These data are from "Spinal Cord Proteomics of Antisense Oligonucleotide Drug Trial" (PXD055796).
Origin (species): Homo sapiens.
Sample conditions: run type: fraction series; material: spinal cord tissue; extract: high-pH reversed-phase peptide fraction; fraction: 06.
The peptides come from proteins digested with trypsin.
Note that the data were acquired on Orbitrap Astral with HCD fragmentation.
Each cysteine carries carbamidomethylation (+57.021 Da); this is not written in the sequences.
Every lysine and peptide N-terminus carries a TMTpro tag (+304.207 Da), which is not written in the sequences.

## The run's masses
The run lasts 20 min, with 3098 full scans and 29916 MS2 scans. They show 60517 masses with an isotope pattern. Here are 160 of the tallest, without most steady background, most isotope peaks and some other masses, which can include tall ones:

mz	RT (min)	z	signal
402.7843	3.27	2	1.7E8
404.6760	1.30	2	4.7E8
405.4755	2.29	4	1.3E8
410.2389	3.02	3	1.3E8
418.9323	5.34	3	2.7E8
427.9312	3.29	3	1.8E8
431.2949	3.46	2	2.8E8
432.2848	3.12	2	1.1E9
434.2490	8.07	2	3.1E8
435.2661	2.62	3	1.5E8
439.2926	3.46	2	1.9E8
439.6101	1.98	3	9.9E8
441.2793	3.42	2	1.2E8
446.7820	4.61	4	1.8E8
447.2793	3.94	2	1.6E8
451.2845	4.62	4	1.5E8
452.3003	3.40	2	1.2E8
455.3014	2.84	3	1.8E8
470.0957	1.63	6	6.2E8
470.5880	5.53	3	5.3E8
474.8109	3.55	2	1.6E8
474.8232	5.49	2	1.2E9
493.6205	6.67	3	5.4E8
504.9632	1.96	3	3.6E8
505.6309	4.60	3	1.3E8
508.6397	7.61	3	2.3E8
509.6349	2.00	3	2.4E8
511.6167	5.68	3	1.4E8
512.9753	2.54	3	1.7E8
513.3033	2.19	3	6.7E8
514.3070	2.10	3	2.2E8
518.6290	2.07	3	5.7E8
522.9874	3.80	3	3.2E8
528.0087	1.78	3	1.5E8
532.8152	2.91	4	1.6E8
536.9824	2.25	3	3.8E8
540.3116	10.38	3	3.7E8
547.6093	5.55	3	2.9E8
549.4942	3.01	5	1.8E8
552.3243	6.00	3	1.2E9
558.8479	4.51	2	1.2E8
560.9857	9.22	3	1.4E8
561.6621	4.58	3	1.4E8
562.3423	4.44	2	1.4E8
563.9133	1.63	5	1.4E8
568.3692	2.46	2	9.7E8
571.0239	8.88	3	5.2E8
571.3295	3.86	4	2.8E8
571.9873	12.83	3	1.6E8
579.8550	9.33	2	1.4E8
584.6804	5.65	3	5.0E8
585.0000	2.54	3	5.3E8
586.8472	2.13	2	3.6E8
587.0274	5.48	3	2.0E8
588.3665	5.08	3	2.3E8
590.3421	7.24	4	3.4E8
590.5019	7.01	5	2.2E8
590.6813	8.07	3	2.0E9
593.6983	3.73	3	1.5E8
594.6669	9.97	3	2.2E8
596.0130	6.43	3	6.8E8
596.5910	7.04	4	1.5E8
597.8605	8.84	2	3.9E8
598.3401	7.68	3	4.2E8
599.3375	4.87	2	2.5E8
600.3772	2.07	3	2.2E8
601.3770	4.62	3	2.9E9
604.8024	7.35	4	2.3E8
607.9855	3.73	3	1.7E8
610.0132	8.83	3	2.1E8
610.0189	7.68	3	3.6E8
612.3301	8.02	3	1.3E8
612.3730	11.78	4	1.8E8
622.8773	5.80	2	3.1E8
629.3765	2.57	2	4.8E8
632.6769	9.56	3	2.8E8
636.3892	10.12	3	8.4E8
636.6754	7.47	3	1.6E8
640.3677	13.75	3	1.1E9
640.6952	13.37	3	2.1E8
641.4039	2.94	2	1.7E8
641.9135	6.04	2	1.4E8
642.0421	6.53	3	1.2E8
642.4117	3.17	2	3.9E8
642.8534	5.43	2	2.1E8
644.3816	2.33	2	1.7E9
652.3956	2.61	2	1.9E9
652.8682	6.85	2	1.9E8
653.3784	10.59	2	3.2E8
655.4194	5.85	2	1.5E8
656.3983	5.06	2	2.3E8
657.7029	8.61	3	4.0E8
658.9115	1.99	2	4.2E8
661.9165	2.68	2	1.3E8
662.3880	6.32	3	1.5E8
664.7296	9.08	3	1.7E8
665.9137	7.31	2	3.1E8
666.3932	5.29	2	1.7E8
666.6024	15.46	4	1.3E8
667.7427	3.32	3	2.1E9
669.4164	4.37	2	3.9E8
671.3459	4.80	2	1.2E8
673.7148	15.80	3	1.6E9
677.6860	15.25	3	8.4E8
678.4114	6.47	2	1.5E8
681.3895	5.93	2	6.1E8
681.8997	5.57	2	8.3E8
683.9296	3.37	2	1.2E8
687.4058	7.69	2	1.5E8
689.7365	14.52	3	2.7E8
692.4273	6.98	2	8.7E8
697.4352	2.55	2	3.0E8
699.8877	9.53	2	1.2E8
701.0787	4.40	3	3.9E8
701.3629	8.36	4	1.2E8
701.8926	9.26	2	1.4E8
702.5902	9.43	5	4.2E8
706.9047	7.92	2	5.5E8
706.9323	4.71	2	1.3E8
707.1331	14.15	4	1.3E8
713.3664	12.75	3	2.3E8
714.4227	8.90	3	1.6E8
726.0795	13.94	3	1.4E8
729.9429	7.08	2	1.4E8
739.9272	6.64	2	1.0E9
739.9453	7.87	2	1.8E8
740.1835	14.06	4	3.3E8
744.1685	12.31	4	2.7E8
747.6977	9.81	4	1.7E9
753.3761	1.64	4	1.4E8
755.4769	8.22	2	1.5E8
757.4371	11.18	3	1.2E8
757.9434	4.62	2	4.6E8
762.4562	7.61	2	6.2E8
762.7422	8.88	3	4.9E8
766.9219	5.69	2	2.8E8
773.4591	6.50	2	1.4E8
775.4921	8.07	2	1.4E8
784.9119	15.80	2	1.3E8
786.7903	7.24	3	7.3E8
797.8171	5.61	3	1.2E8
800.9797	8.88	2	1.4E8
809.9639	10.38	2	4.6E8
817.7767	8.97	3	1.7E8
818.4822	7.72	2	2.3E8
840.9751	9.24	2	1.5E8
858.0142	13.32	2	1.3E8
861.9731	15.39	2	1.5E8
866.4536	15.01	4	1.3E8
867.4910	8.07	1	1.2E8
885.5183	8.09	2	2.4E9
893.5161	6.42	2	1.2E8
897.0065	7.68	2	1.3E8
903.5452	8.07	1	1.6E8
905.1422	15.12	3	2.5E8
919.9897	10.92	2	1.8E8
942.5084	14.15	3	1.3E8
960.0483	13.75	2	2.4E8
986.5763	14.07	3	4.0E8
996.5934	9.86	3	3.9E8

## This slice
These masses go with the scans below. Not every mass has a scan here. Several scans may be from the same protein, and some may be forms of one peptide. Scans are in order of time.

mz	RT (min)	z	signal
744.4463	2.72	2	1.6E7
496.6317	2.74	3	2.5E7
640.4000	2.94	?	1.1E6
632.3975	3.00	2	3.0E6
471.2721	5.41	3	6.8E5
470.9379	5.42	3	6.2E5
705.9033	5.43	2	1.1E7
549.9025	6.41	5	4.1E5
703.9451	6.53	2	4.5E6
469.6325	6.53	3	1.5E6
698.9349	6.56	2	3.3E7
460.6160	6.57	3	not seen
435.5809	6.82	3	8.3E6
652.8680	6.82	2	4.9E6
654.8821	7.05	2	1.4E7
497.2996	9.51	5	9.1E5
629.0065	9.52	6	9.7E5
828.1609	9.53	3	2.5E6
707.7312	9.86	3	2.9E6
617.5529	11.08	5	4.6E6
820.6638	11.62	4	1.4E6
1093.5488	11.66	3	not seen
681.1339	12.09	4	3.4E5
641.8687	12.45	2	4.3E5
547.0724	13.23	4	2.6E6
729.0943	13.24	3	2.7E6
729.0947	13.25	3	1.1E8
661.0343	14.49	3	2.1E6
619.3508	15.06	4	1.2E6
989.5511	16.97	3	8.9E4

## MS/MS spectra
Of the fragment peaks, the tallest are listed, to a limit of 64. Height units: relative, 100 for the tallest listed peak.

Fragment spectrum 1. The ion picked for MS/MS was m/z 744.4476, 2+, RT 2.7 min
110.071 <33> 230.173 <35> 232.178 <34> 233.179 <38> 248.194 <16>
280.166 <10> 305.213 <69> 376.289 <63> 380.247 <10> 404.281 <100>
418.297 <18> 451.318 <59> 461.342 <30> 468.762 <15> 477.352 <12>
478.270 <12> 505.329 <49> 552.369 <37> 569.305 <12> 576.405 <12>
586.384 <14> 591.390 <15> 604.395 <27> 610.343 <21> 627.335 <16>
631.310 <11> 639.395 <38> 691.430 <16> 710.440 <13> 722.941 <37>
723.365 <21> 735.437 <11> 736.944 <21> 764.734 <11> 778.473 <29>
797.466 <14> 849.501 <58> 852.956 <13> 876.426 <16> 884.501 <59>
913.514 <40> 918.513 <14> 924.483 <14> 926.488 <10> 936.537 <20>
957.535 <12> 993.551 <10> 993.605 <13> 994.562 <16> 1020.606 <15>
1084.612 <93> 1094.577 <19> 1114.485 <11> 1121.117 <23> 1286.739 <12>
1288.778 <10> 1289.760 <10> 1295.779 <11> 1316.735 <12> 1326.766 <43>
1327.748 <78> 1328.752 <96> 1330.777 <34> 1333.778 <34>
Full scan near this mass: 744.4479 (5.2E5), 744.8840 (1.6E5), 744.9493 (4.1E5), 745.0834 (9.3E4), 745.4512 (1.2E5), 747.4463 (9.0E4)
Peptide call: VTVSSASTK, probability 99%
From: Immunoglobulin gamma-1 heavy chain (P0DOX5)
Assigned peaks: tag ion (305.213); a_1 (376.289); b_1 (404.281); y_1 (451.318); b_2 (505.329); y_2 (552.369); a_3 (576.405); b_3-H2O (586.384); b_3 (604.395); y_3 (639.395); b_4 (691.430); y_4 (710.440); parent-H2O++ (735.437); b_5 (778.473); y_5 (797.466); b_6 (849.501); y_6 (884.501); b_7-H2O (918.513); b_7 (936.537); y_8 (1084.612)

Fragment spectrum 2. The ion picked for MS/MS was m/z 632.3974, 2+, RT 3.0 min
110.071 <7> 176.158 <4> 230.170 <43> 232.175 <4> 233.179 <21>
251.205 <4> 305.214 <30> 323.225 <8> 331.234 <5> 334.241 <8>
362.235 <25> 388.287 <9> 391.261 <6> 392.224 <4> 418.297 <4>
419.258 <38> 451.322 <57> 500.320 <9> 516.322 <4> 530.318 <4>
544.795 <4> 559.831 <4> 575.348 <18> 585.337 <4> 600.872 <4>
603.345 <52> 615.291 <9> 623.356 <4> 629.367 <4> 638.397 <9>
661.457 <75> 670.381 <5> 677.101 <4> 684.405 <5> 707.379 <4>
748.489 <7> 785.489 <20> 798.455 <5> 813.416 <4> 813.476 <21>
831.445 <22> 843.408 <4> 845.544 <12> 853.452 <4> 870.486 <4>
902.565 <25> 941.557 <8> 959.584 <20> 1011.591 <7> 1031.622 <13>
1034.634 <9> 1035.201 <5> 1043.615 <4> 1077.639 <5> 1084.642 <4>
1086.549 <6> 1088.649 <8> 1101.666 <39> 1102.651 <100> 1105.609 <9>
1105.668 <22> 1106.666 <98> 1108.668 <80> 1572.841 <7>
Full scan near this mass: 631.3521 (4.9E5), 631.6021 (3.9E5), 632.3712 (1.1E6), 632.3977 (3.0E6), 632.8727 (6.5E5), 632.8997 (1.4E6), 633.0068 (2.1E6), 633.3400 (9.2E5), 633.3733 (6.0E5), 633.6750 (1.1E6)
Peptide call: GGPSPLK, probability 98%
From: Adhesion G-protein coupled receptor G1 (ADGRG1, Q9Y653) (or a close relative)
Assigned peaks: tag ion (305.214); a_1 (334.241); b_1 (362.235); a_2 (391.261); b_2 (419.258); y_1 (451.322); a_4 (575.348); b_4-H2O (585.337); b_4 (603.345); y_3 (661.457); y_4 (748.489); a_6 (785.489); b_6 (813.476); y_5 (845.544); y_6 (902.565)

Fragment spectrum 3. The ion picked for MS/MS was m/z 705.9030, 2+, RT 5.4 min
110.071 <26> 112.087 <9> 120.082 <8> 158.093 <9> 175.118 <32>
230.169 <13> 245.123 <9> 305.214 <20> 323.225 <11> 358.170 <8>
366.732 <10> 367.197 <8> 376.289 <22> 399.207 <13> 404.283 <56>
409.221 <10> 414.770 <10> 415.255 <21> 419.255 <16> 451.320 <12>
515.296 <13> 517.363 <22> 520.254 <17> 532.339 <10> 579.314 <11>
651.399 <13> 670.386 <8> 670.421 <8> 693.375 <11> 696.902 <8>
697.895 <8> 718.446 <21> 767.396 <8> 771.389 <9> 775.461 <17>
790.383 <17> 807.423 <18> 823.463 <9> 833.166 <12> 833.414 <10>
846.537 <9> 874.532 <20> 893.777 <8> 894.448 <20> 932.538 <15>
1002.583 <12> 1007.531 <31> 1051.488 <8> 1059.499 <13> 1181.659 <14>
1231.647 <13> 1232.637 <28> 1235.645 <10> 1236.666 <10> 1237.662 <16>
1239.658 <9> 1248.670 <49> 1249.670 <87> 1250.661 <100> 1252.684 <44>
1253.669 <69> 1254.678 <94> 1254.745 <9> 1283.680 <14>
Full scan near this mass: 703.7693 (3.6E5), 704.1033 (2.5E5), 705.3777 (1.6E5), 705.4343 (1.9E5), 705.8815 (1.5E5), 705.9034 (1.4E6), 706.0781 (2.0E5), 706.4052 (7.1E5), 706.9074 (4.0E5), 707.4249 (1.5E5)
Peptide call: VLSNGVQFSR, probability 99%
From: Galactose mutarotase (GALM, Q96C23)
Assigned peaks: imm R-NH3 (112.087); imm F (120.082); y_1-NH3 (158.093); y_1 (175.118); y_2-NH3 (245.123); tag ion (305.214); int SNGV (358.170); a_1 (376.289); b_1 (404.283); y_3 (409.221); b_2 (517.363); y_4-NH3 (520.254); y_6 (693.375); parent-H2O++ (696.902); b_4 (718.446); b_5 (775.461); y_7-NH3 (790.383); y_7 (807.423); a_6 (846.537); b_6 (874.532); y_8 (894.448); b_7 (1002.583); y_9 (1007.531)

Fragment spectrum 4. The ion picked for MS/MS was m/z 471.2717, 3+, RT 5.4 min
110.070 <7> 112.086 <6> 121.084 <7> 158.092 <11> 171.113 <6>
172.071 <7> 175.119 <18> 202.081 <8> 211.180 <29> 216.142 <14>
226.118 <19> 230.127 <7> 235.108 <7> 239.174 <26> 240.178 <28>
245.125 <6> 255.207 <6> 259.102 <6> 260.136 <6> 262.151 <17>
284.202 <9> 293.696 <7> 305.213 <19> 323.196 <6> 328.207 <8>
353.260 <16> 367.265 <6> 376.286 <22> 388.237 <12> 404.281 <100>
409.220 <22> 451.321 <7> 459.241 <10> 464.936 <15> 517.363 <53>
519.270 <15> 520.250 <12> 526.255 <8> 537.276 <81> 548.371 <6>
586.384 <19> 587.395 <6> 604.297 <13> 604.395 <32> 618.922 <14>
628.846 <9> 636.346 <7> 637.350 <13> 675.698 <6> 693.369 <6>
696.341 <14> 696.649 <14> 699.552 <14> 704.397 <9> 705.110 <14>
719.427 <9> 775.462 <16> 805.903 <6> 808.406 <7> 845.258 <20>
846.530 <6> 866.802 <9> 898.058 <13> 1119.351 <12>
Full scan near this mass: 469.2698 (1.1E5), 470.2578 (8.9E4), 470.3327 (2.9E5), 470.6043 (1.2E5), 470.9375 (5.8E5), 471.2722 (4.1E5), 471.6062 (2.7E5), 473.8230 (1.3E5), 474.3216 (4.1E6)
Peptide call: VLSNGVQFSR selected as M+1, probability 99%
From: Galactose mutarotase (GALM, Q96C23)
Assigned peaks: imm R-NH3 (112.086); y_1-NH3 (158.092); int NG (172.071); y_1 (175.119); int SN (202.081); int FS (235.108); y_2-NH3 (245.125); int SNG (259.102); y_4-H2O++ (260.136); y_2 (262.151); tag ion (305.213); a_1 (376.286); b_1 (404.281); y_3 (409.220); parent-H2O+++ (464.936); b_2 (517.363); y_4-H2O (519.270); y_4-NH3 (520.250); y_4 (537.276); b_3-H2O (586.384); b_3 (604.395); y_5 (636.346); y_5 iso1 (637.350); y_6 (693.369); b_5 (775.462)

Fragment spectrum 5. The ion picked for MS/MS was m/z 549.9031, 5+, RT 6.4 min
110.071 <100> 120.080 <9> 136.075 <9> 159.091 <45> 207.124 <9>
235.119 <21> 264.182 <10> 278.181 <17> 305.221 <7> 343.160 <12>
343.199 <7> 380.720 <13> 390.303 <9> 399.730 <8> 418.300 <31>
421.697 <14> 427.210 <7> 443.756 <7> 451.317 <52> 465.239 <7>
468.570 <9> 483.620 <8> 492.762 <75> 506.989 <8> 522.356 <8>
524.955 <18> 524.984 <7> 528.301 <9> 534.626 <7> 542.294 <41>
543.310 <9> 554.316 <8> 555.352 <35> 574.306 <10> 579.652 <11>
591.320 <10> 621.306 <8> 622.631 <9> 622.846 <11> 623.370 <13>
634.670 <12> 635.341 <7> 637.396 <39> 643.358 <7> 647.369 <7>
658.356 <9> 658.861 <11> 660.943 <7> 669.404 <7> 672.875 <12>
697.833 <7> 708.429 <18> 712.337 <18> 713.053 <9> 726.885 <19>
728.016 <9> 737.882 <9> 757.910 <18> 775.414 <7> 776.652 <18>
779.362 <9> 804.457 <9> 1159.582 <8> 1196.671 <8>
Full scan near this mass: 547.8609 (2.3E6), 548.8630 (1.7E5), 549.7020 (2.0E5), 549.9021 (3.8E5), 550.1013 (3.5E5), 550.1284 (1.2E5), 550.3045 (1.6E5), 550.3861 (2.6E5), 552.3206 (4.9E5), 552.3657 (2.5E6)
Peptide call: LHWGGEVIPHAAAQEHAWK, probability 99%
From: Bile acid-CoA:amino acid N-acyltransferase (BAAT, Q14032)
Assigned peaks: imm H (110.071); imm W (159.091); int PH-CO (207.124); int PH (235.119); b_2++ (278.181); int GGEV (343.160); a_1 (390.303); b_4++ (399.730); b_1 (418.300); y_1 (451.317); b_6++ (492.762); b_12+++ (524.955); b_7++ (542.294); b_2 (555.352); b_14+++ (591.320); y_8++ (622.846); y_2 (637.396); b_9++ (647.369); y_9++ (658.356); y_9++ iso1 (658.861); y_3 (708.429); y_10++ (726.885); y_11++ (775.414); b_8 (1196.671)

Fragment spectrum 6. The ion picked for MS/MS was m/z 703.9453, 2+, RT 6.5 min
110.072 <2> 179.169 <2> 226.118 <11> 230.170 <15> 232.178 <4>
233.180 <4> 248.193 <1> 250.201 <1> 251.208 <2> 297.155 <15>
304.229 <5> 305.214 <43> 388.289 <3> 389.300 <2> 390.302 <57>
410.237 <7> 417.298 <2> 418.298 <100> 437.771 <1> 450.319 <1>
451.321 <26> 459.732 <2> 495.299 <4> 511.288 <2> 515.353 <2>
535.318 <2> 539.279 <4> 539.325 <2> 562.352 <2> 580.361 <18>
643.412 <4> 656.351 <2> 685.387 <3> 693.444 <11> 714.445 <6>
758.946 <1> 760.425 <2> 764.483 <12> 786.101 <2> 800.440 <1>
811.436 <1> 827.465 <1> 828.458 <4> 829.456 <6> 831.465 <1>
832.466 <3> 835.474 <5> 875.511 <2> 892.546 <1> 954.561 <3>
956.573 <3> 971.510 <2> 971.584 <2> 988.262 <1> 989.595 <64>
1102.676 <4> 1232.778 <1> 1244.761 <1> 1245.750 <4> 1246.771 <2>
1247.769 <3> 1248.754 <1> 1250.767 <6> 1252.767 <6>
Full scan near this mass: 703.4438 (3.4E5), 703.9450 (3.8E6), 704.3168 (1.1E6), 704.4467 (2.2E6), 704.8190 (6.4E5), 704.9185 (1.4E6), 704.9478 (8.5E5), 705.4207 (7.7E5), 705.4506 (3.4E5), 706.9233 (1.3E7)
Peptide call: IPQALEK, probability 99%
From: Splicing factor 3B subunit 2 (SF3B2, Q13435)
Assigned peaks: int PQ (226.118); int PQA (297.155); tag ion (305.214); a_1 (390.302); int PQAL (410.237); b_1 (418.298); y_5-H2O++ (437.771); y_1 (451.321); y_6++ (495.299); b_2 (515.353); int PQALE (539.279); y_2-H2O (562.352); y_2 (580.361); b_3 (643.412); y_3 (693.444); b_4 (714.445); y_4 (764.483); y_5-NH3 (875.511); y_5 (892.546); b_6 (956.573); y_6-H2O (971.584); y_6 (989.595)

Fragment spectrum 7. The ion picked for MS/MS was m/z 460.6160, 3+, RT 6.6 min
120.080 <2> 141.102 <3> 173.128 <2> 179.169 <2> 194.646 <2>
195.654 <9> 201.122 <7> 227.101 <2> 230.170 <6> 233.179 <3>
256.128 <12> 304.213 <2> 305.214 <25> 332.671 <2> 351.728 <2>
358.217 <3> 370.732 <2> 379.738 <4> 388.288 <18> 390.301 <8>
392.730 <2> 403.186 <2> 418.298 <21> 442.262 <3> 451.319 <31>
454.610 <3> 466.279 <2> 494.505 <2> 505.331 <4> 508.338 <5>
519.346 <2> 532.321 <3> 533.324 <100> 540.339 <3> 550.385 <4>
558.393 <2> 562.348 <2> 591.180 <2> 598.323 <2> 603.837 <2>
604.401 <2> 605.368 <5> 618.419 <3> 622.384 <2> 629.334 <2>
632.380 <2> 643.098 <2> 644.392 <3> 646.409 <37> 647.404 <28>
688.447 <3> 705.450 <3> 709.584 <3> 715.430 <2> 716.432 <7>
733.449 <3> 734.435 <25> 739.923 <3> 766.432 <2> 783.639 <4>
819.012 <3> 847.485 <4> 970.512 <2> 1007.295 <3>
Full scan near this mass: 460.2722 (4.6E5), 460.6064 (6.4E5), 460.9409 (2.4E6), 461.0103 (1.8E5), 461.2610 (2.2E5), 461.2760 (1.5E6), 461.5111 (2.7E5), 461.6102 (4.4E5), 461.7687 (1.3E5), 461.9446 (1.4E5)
Peptide call: LDISN[-17.0265]VK, probability 45%; else IDISN[-17.0265]VK, probability 25%
From: ATP-dependent RNA helicase DDX3X (DDX3X, O00571) (or a close relative), if the peptide is right
Assigned peaks under the best match: int IS-CO (173.128); int IS (201.122); tag ion (305.214); a_1 (390.301); b_1 (418.298); y_1 (451.319); parent-H2O+++ (454.610); a_2 (505.331); b_2 (533.324); y_2 (550.385); a_3 (618.419); b_3 (646.409); y_3 (647.404); b_4-H2O (715.430); y_4-H2O (716.432); y_4 (734.435)

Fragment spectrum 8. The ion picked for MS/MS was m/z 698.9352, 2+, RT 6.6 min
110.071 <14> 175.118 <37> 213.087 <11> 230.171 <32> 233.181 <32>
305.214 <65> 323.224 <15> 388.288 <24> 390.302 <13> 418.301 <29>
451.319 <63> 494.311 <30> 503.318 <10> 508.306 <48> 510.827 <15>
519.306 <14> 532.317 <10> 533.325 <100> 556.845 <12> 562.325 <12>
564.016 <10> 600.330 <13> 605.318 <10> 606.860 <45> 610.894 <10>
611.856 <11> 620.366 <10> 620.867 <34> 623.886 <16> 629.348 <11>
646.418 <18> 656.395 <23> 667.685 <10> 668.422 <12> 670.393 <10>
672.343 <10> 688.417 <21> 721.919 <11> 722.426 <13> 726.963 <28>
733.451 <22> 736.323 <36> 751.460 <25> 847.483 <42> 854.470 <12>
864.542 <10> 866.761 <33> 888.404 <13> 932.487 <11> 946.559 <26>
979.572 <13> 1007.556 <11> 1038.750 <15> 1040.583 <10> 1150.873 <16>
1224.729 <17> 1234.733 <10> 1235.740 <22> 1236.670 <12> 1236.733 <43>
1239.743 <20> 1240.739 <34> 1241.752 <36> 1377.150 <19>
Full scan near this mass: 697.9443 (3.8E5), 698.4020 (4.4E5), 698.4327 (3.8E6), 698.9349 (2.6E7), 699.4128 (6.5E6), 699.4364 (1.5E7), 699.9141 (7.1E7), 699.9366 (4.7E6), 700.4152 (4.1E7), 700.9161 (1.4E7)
Peptide call: LDISNVK, probability 80%; else IDISNVK, probability 20%
From: ATP-dependent RNA helicase DDX3X (DDX3X, O00571) (or a close relative)
Assigned peaks under the best match: tag ion (305.214); a_1 (390.302); b_1 (418.301); y_1 (451.319); b_2 (533.325); b_3 (646.418); b_4 (733.451); y_4 (751.460); b_5 (847.483); y_5 (864.542); b_6 (946.559); y_6 (979.572)

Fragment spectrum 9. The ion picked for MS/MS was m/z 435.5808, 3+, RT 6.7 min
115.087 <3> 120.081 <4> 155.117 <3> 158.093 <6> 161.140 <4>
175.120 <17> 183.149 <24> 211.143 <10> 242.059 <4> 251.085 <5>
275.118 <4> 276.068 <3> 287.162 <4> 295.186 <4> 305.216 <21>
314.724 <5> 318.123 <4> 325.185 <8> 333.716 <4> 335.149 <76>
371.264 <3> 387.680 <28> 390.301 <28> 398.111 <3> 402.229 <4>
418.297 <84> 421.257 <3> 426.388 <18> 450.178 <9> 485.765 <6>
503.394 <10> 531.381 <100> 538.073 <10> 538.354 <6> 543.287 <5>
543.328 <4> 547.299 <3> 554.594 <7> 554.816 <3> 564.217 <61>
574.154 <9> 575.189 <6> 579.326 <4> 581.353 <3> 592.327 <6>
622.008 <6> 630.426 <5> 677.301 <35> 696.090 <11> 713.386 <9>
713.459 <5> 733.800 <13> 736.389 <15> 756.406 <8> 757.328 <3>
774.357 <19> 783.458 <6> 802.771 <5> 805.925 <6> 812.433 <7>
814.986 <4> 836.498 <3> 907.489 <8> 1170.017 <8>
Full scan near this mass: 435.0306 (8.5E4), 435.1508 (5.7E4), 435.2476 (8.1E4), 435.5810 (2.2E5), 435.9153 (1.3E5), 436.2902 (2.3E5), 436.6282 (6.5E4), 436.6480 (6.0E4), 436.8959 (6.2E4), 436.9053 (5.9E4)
Peptide call: LLPLNDCR, probability 99%
From: Cofilin-2 (CFL2, Q9Y281)
Assigned peaks: y_1-NH3 (158.093); y_1 (175.120); int LP-CO (183.149); int LP (211.143); tag ion (305.216); y_2-NH3 (318.123); int PLN (325.185); y_2 (335.149); y_6++ (387.680); a_1 (390.301); b_1 (418.297); y_3 (450.178); b_2 (531.381); y_4 (564.217); y_5 (677.301); y_6-NH3 (757.328); y_6 (774.357)

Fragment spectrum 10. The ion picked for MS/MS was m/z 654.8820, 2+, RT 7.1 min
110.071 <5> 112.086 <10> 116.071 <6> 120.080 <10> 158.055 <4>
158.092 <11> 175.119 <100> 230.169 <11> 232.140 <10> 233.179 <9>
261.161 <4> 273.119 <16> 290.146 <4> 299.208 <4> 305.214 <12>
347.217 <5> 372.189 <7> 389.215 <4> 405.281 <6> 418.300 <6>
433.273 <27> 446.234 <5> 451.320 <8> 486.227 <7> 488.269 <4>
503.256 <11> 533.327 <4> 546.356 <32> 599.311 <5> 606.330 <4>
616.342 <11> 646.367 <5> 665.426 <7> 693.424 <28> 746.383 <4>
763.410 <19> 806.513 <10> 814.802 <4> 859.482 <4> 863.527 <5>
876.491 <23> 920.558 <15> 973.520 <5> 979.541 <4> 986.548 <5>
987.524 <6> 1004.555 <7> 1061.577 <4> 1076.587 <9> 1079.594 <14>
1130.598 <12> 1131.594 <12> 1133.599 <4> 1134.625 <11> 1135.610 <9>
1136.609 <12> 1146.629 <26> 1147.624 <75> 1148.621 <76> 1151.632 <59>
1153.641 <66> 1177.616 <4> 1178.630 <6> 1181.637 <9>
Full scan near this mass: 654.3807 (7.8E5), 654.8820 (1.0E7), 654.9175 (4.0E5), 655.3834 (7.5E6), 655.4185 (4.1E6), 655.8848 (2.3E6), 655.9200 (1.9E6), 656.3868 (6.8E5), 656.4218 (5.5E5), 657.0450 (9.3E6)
Peptide call: QLFLGGVDR, probability 99%
From: ADP/ATP translocase 1 (SLC25A4, P12235)
Assigned peaks: imm R-NH3 (112.086); imm F (120.080); y_1-NH3 (158.092); y_1 (175.119); int LF (261.161); y_2-NH3 (273.119); y_2 (290.146); tag ion (305.214); y_3-NH3 (372.189); y_3 (389.215); a_1 (405.281); b_1 (433.273); y_4 (446.234); y_5-NH3 (486.227); y_5 (503.256); b_2 (546.356); y_6-NH3 (599.311); y_6 (616.342); parent-NH3++ (646.367); a_3 (665.426); b_3 (693.424); y_7-NH3 (746.383); y_7 (763.410); b_4 (806.513); b_5 (863.527); y_8 (876.491); b_6 (920.558)

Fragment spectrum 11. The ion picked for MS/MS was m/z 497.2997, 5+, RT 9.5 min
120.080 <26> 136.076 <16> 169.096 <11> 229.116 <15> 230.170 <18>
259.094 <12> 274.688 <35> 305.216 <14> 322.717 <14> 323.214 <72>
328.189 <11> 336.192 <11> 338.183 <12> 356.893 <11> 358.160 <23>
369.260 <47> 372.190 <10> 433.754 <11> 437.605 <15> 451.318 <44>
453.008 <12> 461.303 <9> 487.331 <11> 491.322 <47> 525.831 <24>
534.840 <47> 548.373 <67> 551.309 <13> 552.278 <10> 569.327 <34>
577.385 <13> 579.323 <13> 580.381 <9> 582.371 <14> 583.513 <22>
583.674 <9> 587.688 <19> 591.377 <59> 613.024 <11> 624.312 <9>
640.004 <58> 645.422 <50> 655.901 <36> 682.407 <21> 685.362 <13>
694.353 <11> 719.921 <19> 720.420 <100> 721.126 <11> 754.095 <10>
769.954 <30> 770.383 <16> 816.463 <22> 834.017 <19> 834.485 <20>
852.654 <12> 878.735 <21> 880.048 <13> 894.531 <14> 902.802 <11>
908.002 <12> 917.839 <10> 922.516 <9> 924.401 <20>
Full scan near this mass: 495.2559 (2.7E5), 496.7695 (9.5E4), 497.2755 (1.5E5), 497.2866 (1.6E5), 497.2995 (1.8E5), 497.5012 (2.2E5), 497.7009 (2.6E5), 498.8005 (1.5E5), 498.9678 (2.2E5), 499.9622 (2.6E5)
Peptide call: KPFSIEEVEVAPPK, probability 99%
From: Alcohol dehydrogenase 1A (ADH1A, P07327) (or a close relative)
Assigned peaks: imm F (120.080); int AP (169.096); int EV (229.116); int EE (259.094); y_2++ (274.688); tag ion (305.216); y_3++ (323.214); int EEV (358.160); b_1++ (369.260); y_1 (451.318); b_3++ (491.322); b_4-H2O++ (525.831); b_4++ (534.840); y_2 (548.373); b_5-H2O++ (582.371); b_5++ (591.377); y_3 (645.422); b_6++ (655.901); b_7++ (720.420); b_8++ (769.954); b_9++ (834.485)

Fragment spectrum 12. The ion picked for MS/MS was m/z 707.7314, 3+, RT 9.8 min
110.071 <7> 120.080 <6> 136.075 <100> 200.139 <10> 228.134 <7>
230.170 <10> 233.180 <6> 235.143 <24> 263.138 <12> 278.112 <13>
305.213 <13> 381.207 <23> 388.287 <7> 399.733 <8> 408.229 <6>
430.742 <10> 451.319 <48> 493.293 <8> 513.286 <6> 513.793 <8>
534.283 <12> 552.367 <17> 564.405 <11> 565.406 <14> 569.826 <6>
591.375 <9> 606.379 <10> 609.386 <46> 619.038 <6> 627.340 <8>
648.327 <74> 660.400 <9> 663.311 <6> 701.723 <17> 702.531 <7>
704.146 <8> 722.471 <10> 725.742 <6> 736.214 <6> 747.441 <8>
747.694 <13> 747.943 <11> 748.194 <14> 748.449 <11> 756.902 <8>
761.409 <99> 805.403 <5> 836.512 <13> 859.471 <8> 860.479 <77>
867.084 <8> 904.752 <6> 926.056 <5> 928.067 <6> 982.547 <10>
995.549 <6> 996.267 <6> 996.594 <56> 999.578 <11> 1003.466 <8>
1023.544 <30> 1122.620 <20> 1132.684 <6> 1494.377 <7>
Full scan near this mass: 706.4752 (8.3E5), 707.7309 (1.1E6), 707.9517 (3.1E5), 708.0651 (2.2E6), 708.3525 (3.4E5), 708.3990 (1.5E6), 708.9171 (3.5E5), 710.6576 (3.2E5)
Peptide call: NDNLVYVYNLGTK, probability 99%
From: Laminin subunit alpha-4 (LAMA4, Q16363)
Assigned peaks: imm Y (136.075); int NL-CO (200.139); int NL (228.134); int VY-CO (235.143); int VY (263.138); int YN (278.112); tag ion (305.213); y_1 (451.319); b_2 (534.283); y_2 (552.367); y_3-H2O (591.375); y_3 (609.386); b_3 (648.327); parent-H2O+++ (701.723); y_4 (722.471); b_4 (761.409); y_5 (836.512); b_5 (860.479); y_6-NH3 (982.547); a_6 (995.549); y_6 (999.578); b_6 (1023.544); b_7 (1122.620)

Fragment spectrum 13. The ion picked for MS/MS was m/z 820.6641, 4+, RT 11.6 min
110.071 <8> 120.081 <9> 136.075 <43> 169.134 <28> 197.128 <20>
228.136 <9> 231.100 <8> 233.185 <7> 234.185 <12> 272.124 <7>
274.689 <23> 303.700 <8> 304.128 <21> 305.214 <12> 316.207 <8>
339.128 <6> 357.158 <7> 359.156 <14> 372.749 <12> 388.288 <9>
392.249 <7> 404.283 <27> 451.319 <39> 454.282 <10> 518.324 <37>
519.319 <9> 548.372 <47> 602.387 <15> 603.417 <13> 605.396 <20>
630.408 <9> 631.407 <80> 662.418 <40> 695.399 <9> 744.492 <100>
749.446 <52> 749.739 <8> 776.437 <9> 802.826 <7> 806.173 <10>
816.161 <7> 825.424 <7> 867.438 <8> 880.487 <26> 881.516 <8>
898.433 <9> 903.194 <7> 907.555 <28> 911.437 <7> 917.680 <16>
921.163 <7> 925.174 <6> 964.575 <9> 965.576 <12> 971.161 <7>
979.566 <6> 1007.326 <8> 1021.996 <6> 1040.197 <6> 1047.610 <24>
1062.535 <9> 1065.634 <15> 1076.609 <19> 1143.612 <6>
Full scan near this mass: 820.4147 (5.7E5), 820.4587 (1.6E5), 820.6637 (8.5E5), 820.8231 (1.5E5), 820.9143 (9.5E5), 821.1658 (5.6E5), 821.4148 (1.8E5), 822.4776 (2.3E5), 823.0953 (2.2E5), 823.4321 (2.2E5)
Peptide call: VNLIYGTISDGCTEQSCPVMSGGPK selected as M+1, probability 99%
From: MOB kinase activator 3A (MOB3A, Q96BX8)
Assigned peaks: imm Y (136.075); int PV-CO (169.134); int PV (197.128); int NL (228.136); y_2++ (274.689); tag ion (305.214); int CPV (357.158); int TEQ (359.156); b_1 (404.283); y_1 (451.319); b_2 (518.324); y_2 (548.372); a_3 (603.417); y_3 (605.396); b_3 (631.407); y_4 (662.418); b_4 (744.492); y_5 (749.446); parent-NH3++++ (816.161); y_6 (880.487); b_5 (907.555); b_6 (964.575); b_6 iso1 (965.576); y_7 (979.566); b_7-H2O (1047.610); b_7 (1065.634); y_8 (1076.609)

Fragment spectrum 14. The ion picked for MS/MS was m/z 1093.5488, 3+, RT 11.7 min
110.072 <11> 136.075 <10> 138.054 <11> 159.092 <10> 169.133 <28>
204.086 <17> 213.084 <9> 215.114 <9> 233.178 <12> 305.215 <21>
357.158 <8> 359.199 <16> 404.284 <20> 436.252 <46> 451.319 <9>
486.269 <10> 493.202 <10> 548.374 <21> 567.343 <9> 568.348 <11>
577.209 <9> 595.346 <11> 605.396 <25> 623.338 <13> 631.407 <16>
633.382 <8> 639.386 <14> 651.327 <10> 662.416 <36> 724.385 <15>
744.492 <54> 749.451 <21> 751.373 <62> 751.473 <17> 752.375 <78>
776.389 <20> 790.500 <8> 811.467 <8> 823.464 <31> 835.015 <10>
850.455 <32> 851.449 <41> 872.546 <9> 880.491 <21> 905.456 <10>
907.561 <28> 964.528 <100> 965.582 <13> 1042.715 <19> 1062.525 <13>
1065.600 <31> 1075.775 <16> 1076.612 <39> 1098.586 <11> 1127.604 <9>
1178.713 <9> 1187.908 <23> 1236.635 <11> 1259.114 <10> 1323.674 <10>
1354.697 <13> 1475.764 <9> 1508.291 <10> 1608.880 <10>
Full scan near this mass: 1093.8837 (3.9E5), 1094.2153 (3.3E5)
Peptide call: VNLIYGTISDGCTEQSCPVMSGGPK, probability 99%
From: MOB kinase activator 3A (MOB3A, Q96BX8)
Assigned peaks: imm Y (136.075); tag ion (305.215); int CPV (357.158); b_1 (404.284); y_1 (451.319); y_2 (548.374); y_3 (605.396); b_3 (631.407); y_4 (662.416); b_4 (744.492); y_5 (749.451); y_6 (880.491); b_5 (907.561); y_8 (1076.612); b_8 (1178.713); y_9 (1236.635); y_10 (1323.674)

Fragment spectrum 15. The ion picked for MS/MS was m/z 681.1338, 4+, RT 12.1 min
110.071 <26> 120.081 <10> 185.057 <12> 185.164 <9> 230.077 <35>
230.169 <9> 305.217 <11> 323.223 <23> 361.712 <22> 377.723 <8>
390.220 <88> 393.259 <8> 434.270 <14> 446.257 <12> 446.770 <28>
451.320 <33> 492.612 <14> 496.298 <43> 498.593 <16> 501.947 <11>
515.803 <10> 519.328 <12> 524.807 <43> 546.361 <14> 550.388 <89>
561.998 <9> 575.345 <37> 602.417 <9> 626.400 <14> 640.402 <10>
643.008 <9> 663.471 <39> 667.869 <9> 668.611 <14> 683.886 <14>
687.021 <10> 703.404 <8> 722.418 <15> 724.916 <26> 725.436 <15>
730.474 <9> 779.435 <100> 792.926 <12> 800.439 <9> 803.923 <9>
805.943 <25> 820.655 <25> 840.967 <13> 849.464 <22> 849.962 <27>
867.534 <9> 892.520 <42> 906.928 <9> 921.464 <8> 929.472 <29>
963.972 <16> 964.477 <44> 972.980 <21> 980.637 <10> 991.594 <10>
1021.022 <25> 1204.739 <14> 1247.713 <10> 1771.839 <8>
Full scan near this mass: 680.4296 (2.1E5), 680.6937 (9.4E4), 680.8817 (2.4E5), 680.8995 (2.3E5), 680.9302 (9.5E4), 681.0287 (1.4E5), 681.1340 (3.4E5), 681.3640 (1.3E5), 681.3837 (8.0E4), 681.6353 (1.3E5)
Peptide call: AILQHLGLESTCDDSIIVK selected as M+1, probability 99%
From: Hexokinase-2 (HK2, P52789)
Assigned peaks: imm H (110.071); b_5++ (434.270); y_1 (451.320); b_7++ (519.328); y_2 (550.388); b_3 (602.417); y_3 (663.471); b_4 (730.474); b_12-NH3++ (805.943); b_5 (867.534); b_14++ (929.472); b_15-H2O++ (963.972); b_15-NH3++ (964.477); b_15++ (972.980); b_6 (980.637); b_16-NH3++ (1021.022)

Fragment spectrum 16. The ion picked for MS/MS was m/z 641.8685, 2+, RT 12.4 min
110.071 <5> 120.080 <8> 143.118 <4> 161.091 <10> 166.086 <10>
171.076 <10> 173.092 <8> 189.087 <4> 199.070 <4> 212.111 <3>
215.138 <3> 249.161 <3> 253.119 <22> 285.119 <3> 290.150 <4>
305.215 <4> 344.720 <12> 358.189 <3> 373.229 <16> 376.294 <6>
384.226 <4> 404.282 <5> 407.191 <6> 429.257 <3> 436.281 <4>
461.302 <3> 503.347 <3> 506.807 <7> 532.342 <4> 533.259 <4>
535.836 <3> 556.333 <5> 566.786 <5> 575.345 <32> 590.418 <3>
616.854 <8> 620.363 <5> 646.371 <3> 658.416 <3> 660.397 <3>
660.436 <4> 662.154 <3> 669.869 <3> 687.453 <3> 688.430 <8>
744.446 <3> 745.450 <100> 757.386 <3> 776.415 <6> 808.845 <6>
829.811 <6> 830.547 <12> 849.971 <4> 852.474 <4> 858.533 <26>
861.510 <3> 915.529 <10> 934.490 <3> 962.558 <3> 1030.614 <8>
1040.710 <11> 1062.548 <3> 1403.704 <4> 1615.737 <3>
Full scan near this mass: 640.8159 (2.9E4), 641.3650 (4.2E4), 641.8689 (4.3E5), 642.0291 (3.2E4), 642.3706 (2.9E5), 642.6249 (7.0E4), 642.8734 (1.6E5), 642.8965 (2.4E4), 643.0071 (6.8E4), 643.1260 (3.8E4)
Peptide call: VGNLGLATSF, probability 99%
From: ATP-dependent RNA helicase DDX3X (DDX3X, O00571) (or a close relative)
Assigned peaks: imm F (120.080); int TS-CO (161.091); y_1 (166.086); int TS-H2O (171.076); int AT (173.092); int TS (189.087); y_2 (253.119); tag ion (305.215); b_1 (404.282); y_4-H2O (407.191); b_2 (461.302); b_3 (575.345); a_4 (660.436); b_4 (688.430); b_5 (745.450); b_6 (858.533); b_8 (1030.614)

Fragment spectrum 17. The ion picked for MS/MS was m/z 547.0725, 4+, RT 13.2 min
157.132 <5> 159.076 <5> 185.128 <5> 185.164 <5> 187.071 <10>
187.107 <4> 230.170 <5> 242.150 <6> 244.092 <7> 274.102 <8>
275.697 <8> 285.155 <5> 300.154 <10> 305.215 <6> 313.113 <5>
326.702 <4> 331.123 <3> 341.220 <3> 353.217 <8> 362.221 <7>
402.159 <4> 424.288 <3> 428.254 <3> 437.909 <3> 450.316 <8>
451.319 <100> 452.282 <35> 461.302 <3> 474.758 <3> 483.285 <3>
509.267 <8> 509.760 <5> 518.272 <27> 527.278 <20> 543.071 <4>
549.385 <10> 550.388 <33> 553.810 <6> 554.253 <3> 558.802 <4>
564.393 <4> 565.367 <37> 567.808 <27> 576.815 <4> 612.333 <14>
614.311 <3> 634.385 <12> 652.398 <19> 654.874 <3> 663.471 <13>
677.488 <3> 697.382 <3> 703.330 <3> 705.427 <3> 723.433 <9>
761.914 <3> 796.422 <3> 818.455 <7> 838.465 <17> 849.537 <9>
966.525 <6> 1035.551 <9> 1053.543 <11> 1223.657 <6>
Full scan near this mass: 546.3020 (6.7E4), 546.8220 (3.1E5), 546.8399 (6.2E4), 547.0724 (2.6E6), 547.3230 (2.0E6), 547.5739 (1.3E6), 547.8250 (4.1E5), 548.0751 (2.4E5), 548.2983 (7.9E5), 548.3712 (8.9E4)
Peptide call: FISADQSVALGELVK, probability 99%
From: Heat shock 70 kDa protein 12A (HSPA12A, O43301)
Assigned peaks: int AL-CO (157.132); int SA (159.076); int AL (185.128); int AD (187.071); int SV (187.107); int ALG (242.150); int DQ (244.092); int SAD (274.102); y_2++ (275.697); int LGE (300.154); tag ion (305.215); int DQS-H2O (313.113); int DQS (331.123); int VALG (341.220); int SADQ (402.159); a_1 (424.288); y_1 (451.319); b_1 (452.282); y_2 (550.388); b_2 (565.367); b_3-H2O (634.385); b_3 (652.398); y_3 (663.471); b_4-H2O (705.427); b_4 (723.433); b_5 (838.465); y_5 (849.537); b_6 (966.525); b_7-H2O (1035.551); b_7 (1053.543); b_9 (1223.657)

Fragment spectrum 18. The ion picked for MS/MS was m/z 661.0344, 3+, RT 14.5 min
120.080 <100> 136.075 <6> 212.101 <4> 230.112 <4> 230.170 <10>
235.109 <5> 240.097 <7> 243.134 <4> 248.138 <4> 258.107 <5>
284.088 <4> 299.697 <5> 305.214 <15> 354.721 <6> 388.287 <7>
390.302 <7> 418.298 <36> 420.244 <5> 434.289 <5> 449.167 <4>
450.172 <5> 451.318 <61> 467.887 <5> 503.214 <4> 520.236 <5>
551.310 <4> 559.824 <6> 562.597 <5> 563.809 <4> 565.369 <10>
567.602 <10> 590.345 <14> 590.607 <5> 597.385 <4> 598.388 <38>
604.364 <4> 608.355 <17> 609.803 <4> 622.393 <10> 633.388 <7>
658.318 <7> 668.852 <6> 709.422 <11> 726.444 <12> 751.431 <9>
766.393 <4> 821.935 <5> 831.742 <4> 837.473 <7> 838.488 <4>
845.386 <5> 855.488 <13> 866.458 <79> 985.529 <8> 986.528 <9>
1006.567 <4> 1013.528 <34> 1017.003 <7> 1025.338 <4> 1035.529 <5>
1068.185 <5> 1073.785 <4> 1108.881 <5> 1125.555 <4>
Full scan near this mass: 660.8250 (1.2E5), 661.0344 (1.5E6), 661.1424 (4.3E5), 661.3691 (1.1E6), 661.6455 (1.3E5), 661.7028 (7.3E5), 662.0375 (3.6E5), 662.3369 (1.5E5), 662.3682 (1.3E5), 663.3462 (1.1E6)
Peptide call: IFGEDFIEQFK, probability 99%
From: Heat shock 70 kDa protein 12A (HSPA12A, O43301)
Assigned peaks: imm F (120.080); int EQ-CO (230.112); int EQ-H2O (240.097); int IE (243.134); int EQ (258.107); y_2++ (299.697); tag ion (305.214); a_1 (390.302); b_1 (418.298); y_1-NH3 (434.289); int FGED (449.167); y_1 (451.318); b_2 (565.369); y_2 (598.388); b_3 (622.393); y_3-NH3 (709.422); y_3 (726.444); b_4 (751.431); y_4-H2O (837.473); y_4 (855.488); b_5 (866.458); a_6 (985.529); a_6 iso1 (986.528); b_6 (1013.528)

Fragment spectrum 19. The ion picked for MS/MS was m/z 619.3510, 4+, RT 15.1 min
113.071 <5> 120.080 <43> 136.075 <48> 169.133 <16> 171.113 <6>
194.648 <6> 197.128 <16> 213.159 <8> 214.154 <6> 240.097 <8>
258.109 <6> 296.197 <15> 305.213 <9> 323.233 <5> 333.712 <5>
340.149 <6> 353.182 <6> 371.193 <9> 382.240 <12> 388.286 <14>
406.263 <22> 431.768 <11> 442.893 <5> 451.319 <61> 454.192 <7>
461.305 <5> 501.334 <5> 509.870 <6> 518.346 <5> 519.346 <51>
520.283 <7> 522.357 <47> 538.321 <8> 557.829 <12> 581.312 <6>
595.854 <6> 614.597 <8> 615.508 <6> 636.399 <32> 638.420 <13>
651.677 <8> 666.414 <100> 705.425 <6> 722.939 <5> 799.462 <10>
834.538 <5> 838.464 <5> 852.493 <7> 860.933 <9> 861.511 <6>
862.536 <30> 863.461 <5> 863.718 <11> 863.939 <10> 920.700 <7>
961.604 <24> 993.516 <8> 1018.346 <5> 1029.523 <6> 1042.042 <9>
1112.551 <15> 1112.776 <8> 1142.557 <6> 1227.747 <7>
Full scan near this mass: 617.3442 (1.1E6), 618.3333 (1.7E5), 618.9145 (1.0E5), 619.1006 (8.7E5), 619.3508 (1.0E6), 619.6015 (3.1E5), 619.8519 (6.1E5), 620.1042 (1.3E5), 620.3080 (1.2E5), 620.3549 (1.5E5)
Peptide call: TLFPVVLEQLDDYNAK selected as M+1, probability 99%
From: Laminin subunit alpha-4 (LAMA4, Q16363)
Assigned peaks: imm F (120.080); imm Y (136.075); int PV-CO (169.133); int PV (197.128); int VL (213.159); int EQ-H2O (240.097); int EQ (258.109); int PVV (296.197); tag ion (305.213); int LEQ-H2O (353.182); int LEQ (371.193); b_1 (406.263); y_1 (451.319); b_2-H2O (501.334); b_2 (519.346); y_2 (522.357); int PVVLE (538.321); parent-H2O++++ (614.597); y_3 (636.399); a_3 (638.420); b_3 (666.414); y_4 (799.462); a_5 (834.538); b_5 (862.536); b_6 (961.604); y_6 (1029.523)

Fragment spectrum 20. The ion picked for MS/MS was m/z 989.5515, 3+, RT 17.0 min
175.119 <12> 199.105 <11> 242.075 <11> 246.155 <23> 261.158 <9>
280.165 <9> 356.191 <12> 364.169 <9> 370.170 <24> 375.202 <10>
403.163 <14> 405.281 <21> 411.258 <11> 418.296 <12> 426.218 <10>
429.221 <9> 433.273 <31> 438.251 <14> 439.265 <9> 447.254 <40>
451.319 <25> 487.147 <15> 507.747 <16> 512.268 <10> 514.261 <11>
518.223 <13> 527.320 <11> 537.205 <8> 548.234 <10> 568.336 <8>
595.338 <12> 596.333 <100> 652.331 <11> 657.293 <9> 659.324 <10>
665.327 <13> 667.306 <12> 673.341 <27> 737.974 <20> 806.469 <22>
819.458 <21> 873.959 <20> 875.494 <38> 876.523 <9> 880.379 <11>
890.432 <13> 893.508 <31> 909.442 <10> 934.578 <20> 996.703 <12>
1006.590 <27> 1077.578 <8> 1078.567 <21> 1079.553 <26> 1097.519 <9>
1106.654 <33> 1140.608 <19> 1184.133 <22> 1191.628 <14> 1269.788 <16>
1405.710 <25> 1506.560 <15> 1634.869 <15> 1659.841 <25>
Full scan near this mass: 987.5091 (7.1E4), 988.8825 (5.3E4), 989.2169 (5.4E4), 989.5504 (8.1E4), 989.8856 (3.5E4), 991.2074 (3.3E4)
Peptide call: QYPISLVLAPTRELAVQ[+0.9840]IYEEAR selected as M+2, probability 90%
From: ATP-dependent RNA helicase DDX3X (DDX3X, O00571) (or a close relative)
Assigned peaks: y_1 (175.119); y_2 (246.155); y_3 (375.202); a_1 (405.281); int PISL (411.258); b_1 (433.273); a_2 (568.336); b_2 (596.333); y_11-H2O++ (652.331); y_5 (667.306); b_4 (806.469); y_15++ (873.959); b_5-H2O (875.494); b_5 (893.508); y_7 (909.442); b_6 (1006.590); y_9 (1079.553)

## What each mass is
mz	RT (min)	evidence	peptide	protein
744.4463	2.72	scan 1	VTVSSASTK	Immunoglobulin gamma-1 heavy chain (P0DOX5)
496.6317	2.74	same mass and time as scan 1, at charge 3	VTVSSASTK	Immunoglobulin gamma-1 heavy chain (P0DOX5)
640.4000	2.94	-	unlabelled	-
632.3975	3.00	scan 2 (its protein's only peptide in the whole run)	GGPSPLK	ADGRG1 (or a close relative) (rests on one peptide)
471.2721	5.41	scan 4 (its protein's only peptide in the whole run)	VLSNGVQFSR selected as M+1	GALM (rests on one peptide)
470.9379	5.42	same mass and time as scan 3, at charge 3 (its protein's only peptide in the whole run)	VLSNGVQFSR	GALM (rests on one peptide)
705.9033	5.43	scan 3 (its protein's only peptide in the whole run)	VLSNGVQFSR	GALM (rests on one peptide)
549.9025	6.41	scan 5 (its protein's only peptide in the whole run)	LHWGGEVIPHAAAQEHAWK	BAAT (rests on one peptide)
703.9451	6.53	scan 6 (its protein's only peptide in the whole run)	IPQALEK	SF3B2 (rests on one peptide)
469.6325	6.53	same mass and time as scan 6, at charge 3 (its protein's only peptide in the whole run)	IPQALEK	SF3B2 (rests on one peptide)
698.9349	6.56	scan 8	LDISNVK (I or L uncertain)	DDX3X (or a close relative)
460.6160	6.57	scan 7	LDISN[-17.0265]VK (only a guess)	DDX3X (or a close relative), if the peptide is right
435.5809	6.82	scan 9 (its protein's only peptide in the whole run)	LLPLNDCR	CFL2 (rests on one peptide)
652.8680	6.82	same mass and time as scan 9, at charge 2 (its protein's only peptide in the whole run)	LLPLNDCR	CFL2 (rests on one peptide)
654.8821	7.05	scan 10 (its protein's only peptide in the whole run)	QLFLGGVDR	SLC25A4 (rests on one peptide)
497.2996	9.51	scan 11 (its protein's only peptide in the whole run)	KPFSIEEVEVAPPK	ADH1A (or a close relative) (rests on one peptide)
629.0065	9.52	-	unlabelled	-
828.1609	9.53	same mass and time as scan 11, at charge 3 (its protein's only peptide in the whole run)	KPFSIEEVEVAPPK	ADH1A (or a close relative) (rests on one peptide)
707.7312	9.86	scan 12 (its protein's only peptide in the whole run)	NDNLVYVYNLGTK	LAMA4 (rests on one peptide)
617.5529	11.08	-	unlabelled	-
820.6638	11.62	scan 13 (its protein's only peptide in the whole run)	VNLIYGTISDGCTEQSCPVMSGGPK selected as M+1	MOB3A (rests on one peptide)
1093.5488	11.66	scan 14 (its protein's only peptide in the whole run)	VNLIYGTISDGCTEQSCPVMSGGPK	MOB3A (rests on one peptide)
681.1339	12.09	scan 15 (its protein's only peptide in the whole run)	AILQHLGLESTCDDSIIVK selected as M+1	HK2 (rests on one peptide)
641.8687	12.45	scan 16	VGNLGLATSF	DDX3X (or a close relative)
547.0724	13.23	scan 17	FISADQSVALGELVK	HSPA12A
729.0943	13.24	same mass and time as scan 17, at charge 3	FISADQSVALGELVK	HSPA12A
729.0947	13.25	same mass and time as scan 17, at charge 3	FISADQSVALGELVK	HSPA12A
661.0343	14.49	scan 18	IFGEDFIEQFK	HSPA12A
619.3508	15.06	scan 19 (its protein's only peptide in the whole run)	TLFPVVLEQLDDYNAK selected as M+1	LAMA4 (rests on one peptide)
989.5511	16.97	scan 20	QYPISLVLAPTRELAVQ[+0.9840]IYEEAR selected as M+2	DDX3X (or a close relative)

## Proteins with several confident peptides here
- Scans 8, 16 and 20: 3 peptides of ATP-dependent RNA helicase DDX3X (DDX3X, O00571). These scans cover residues 265-287, 505-511 and 535-544 of its 662 residues. Each could also come from a close relative. Scan 7 may belong here too.
- Scans 12 and 19: 2 peptides of Laminin subunit alpha-4 (LAMA4, Q16363). These scans cover residues 469-484 and 901-913 of its 1823 residues.
- Scans 17 and 18: 2 peptides of Heat shock 70 kDa protein 12A (HSPA12A, O43301). These scans cover residues 362-372 and 571-585 of its 675 residues.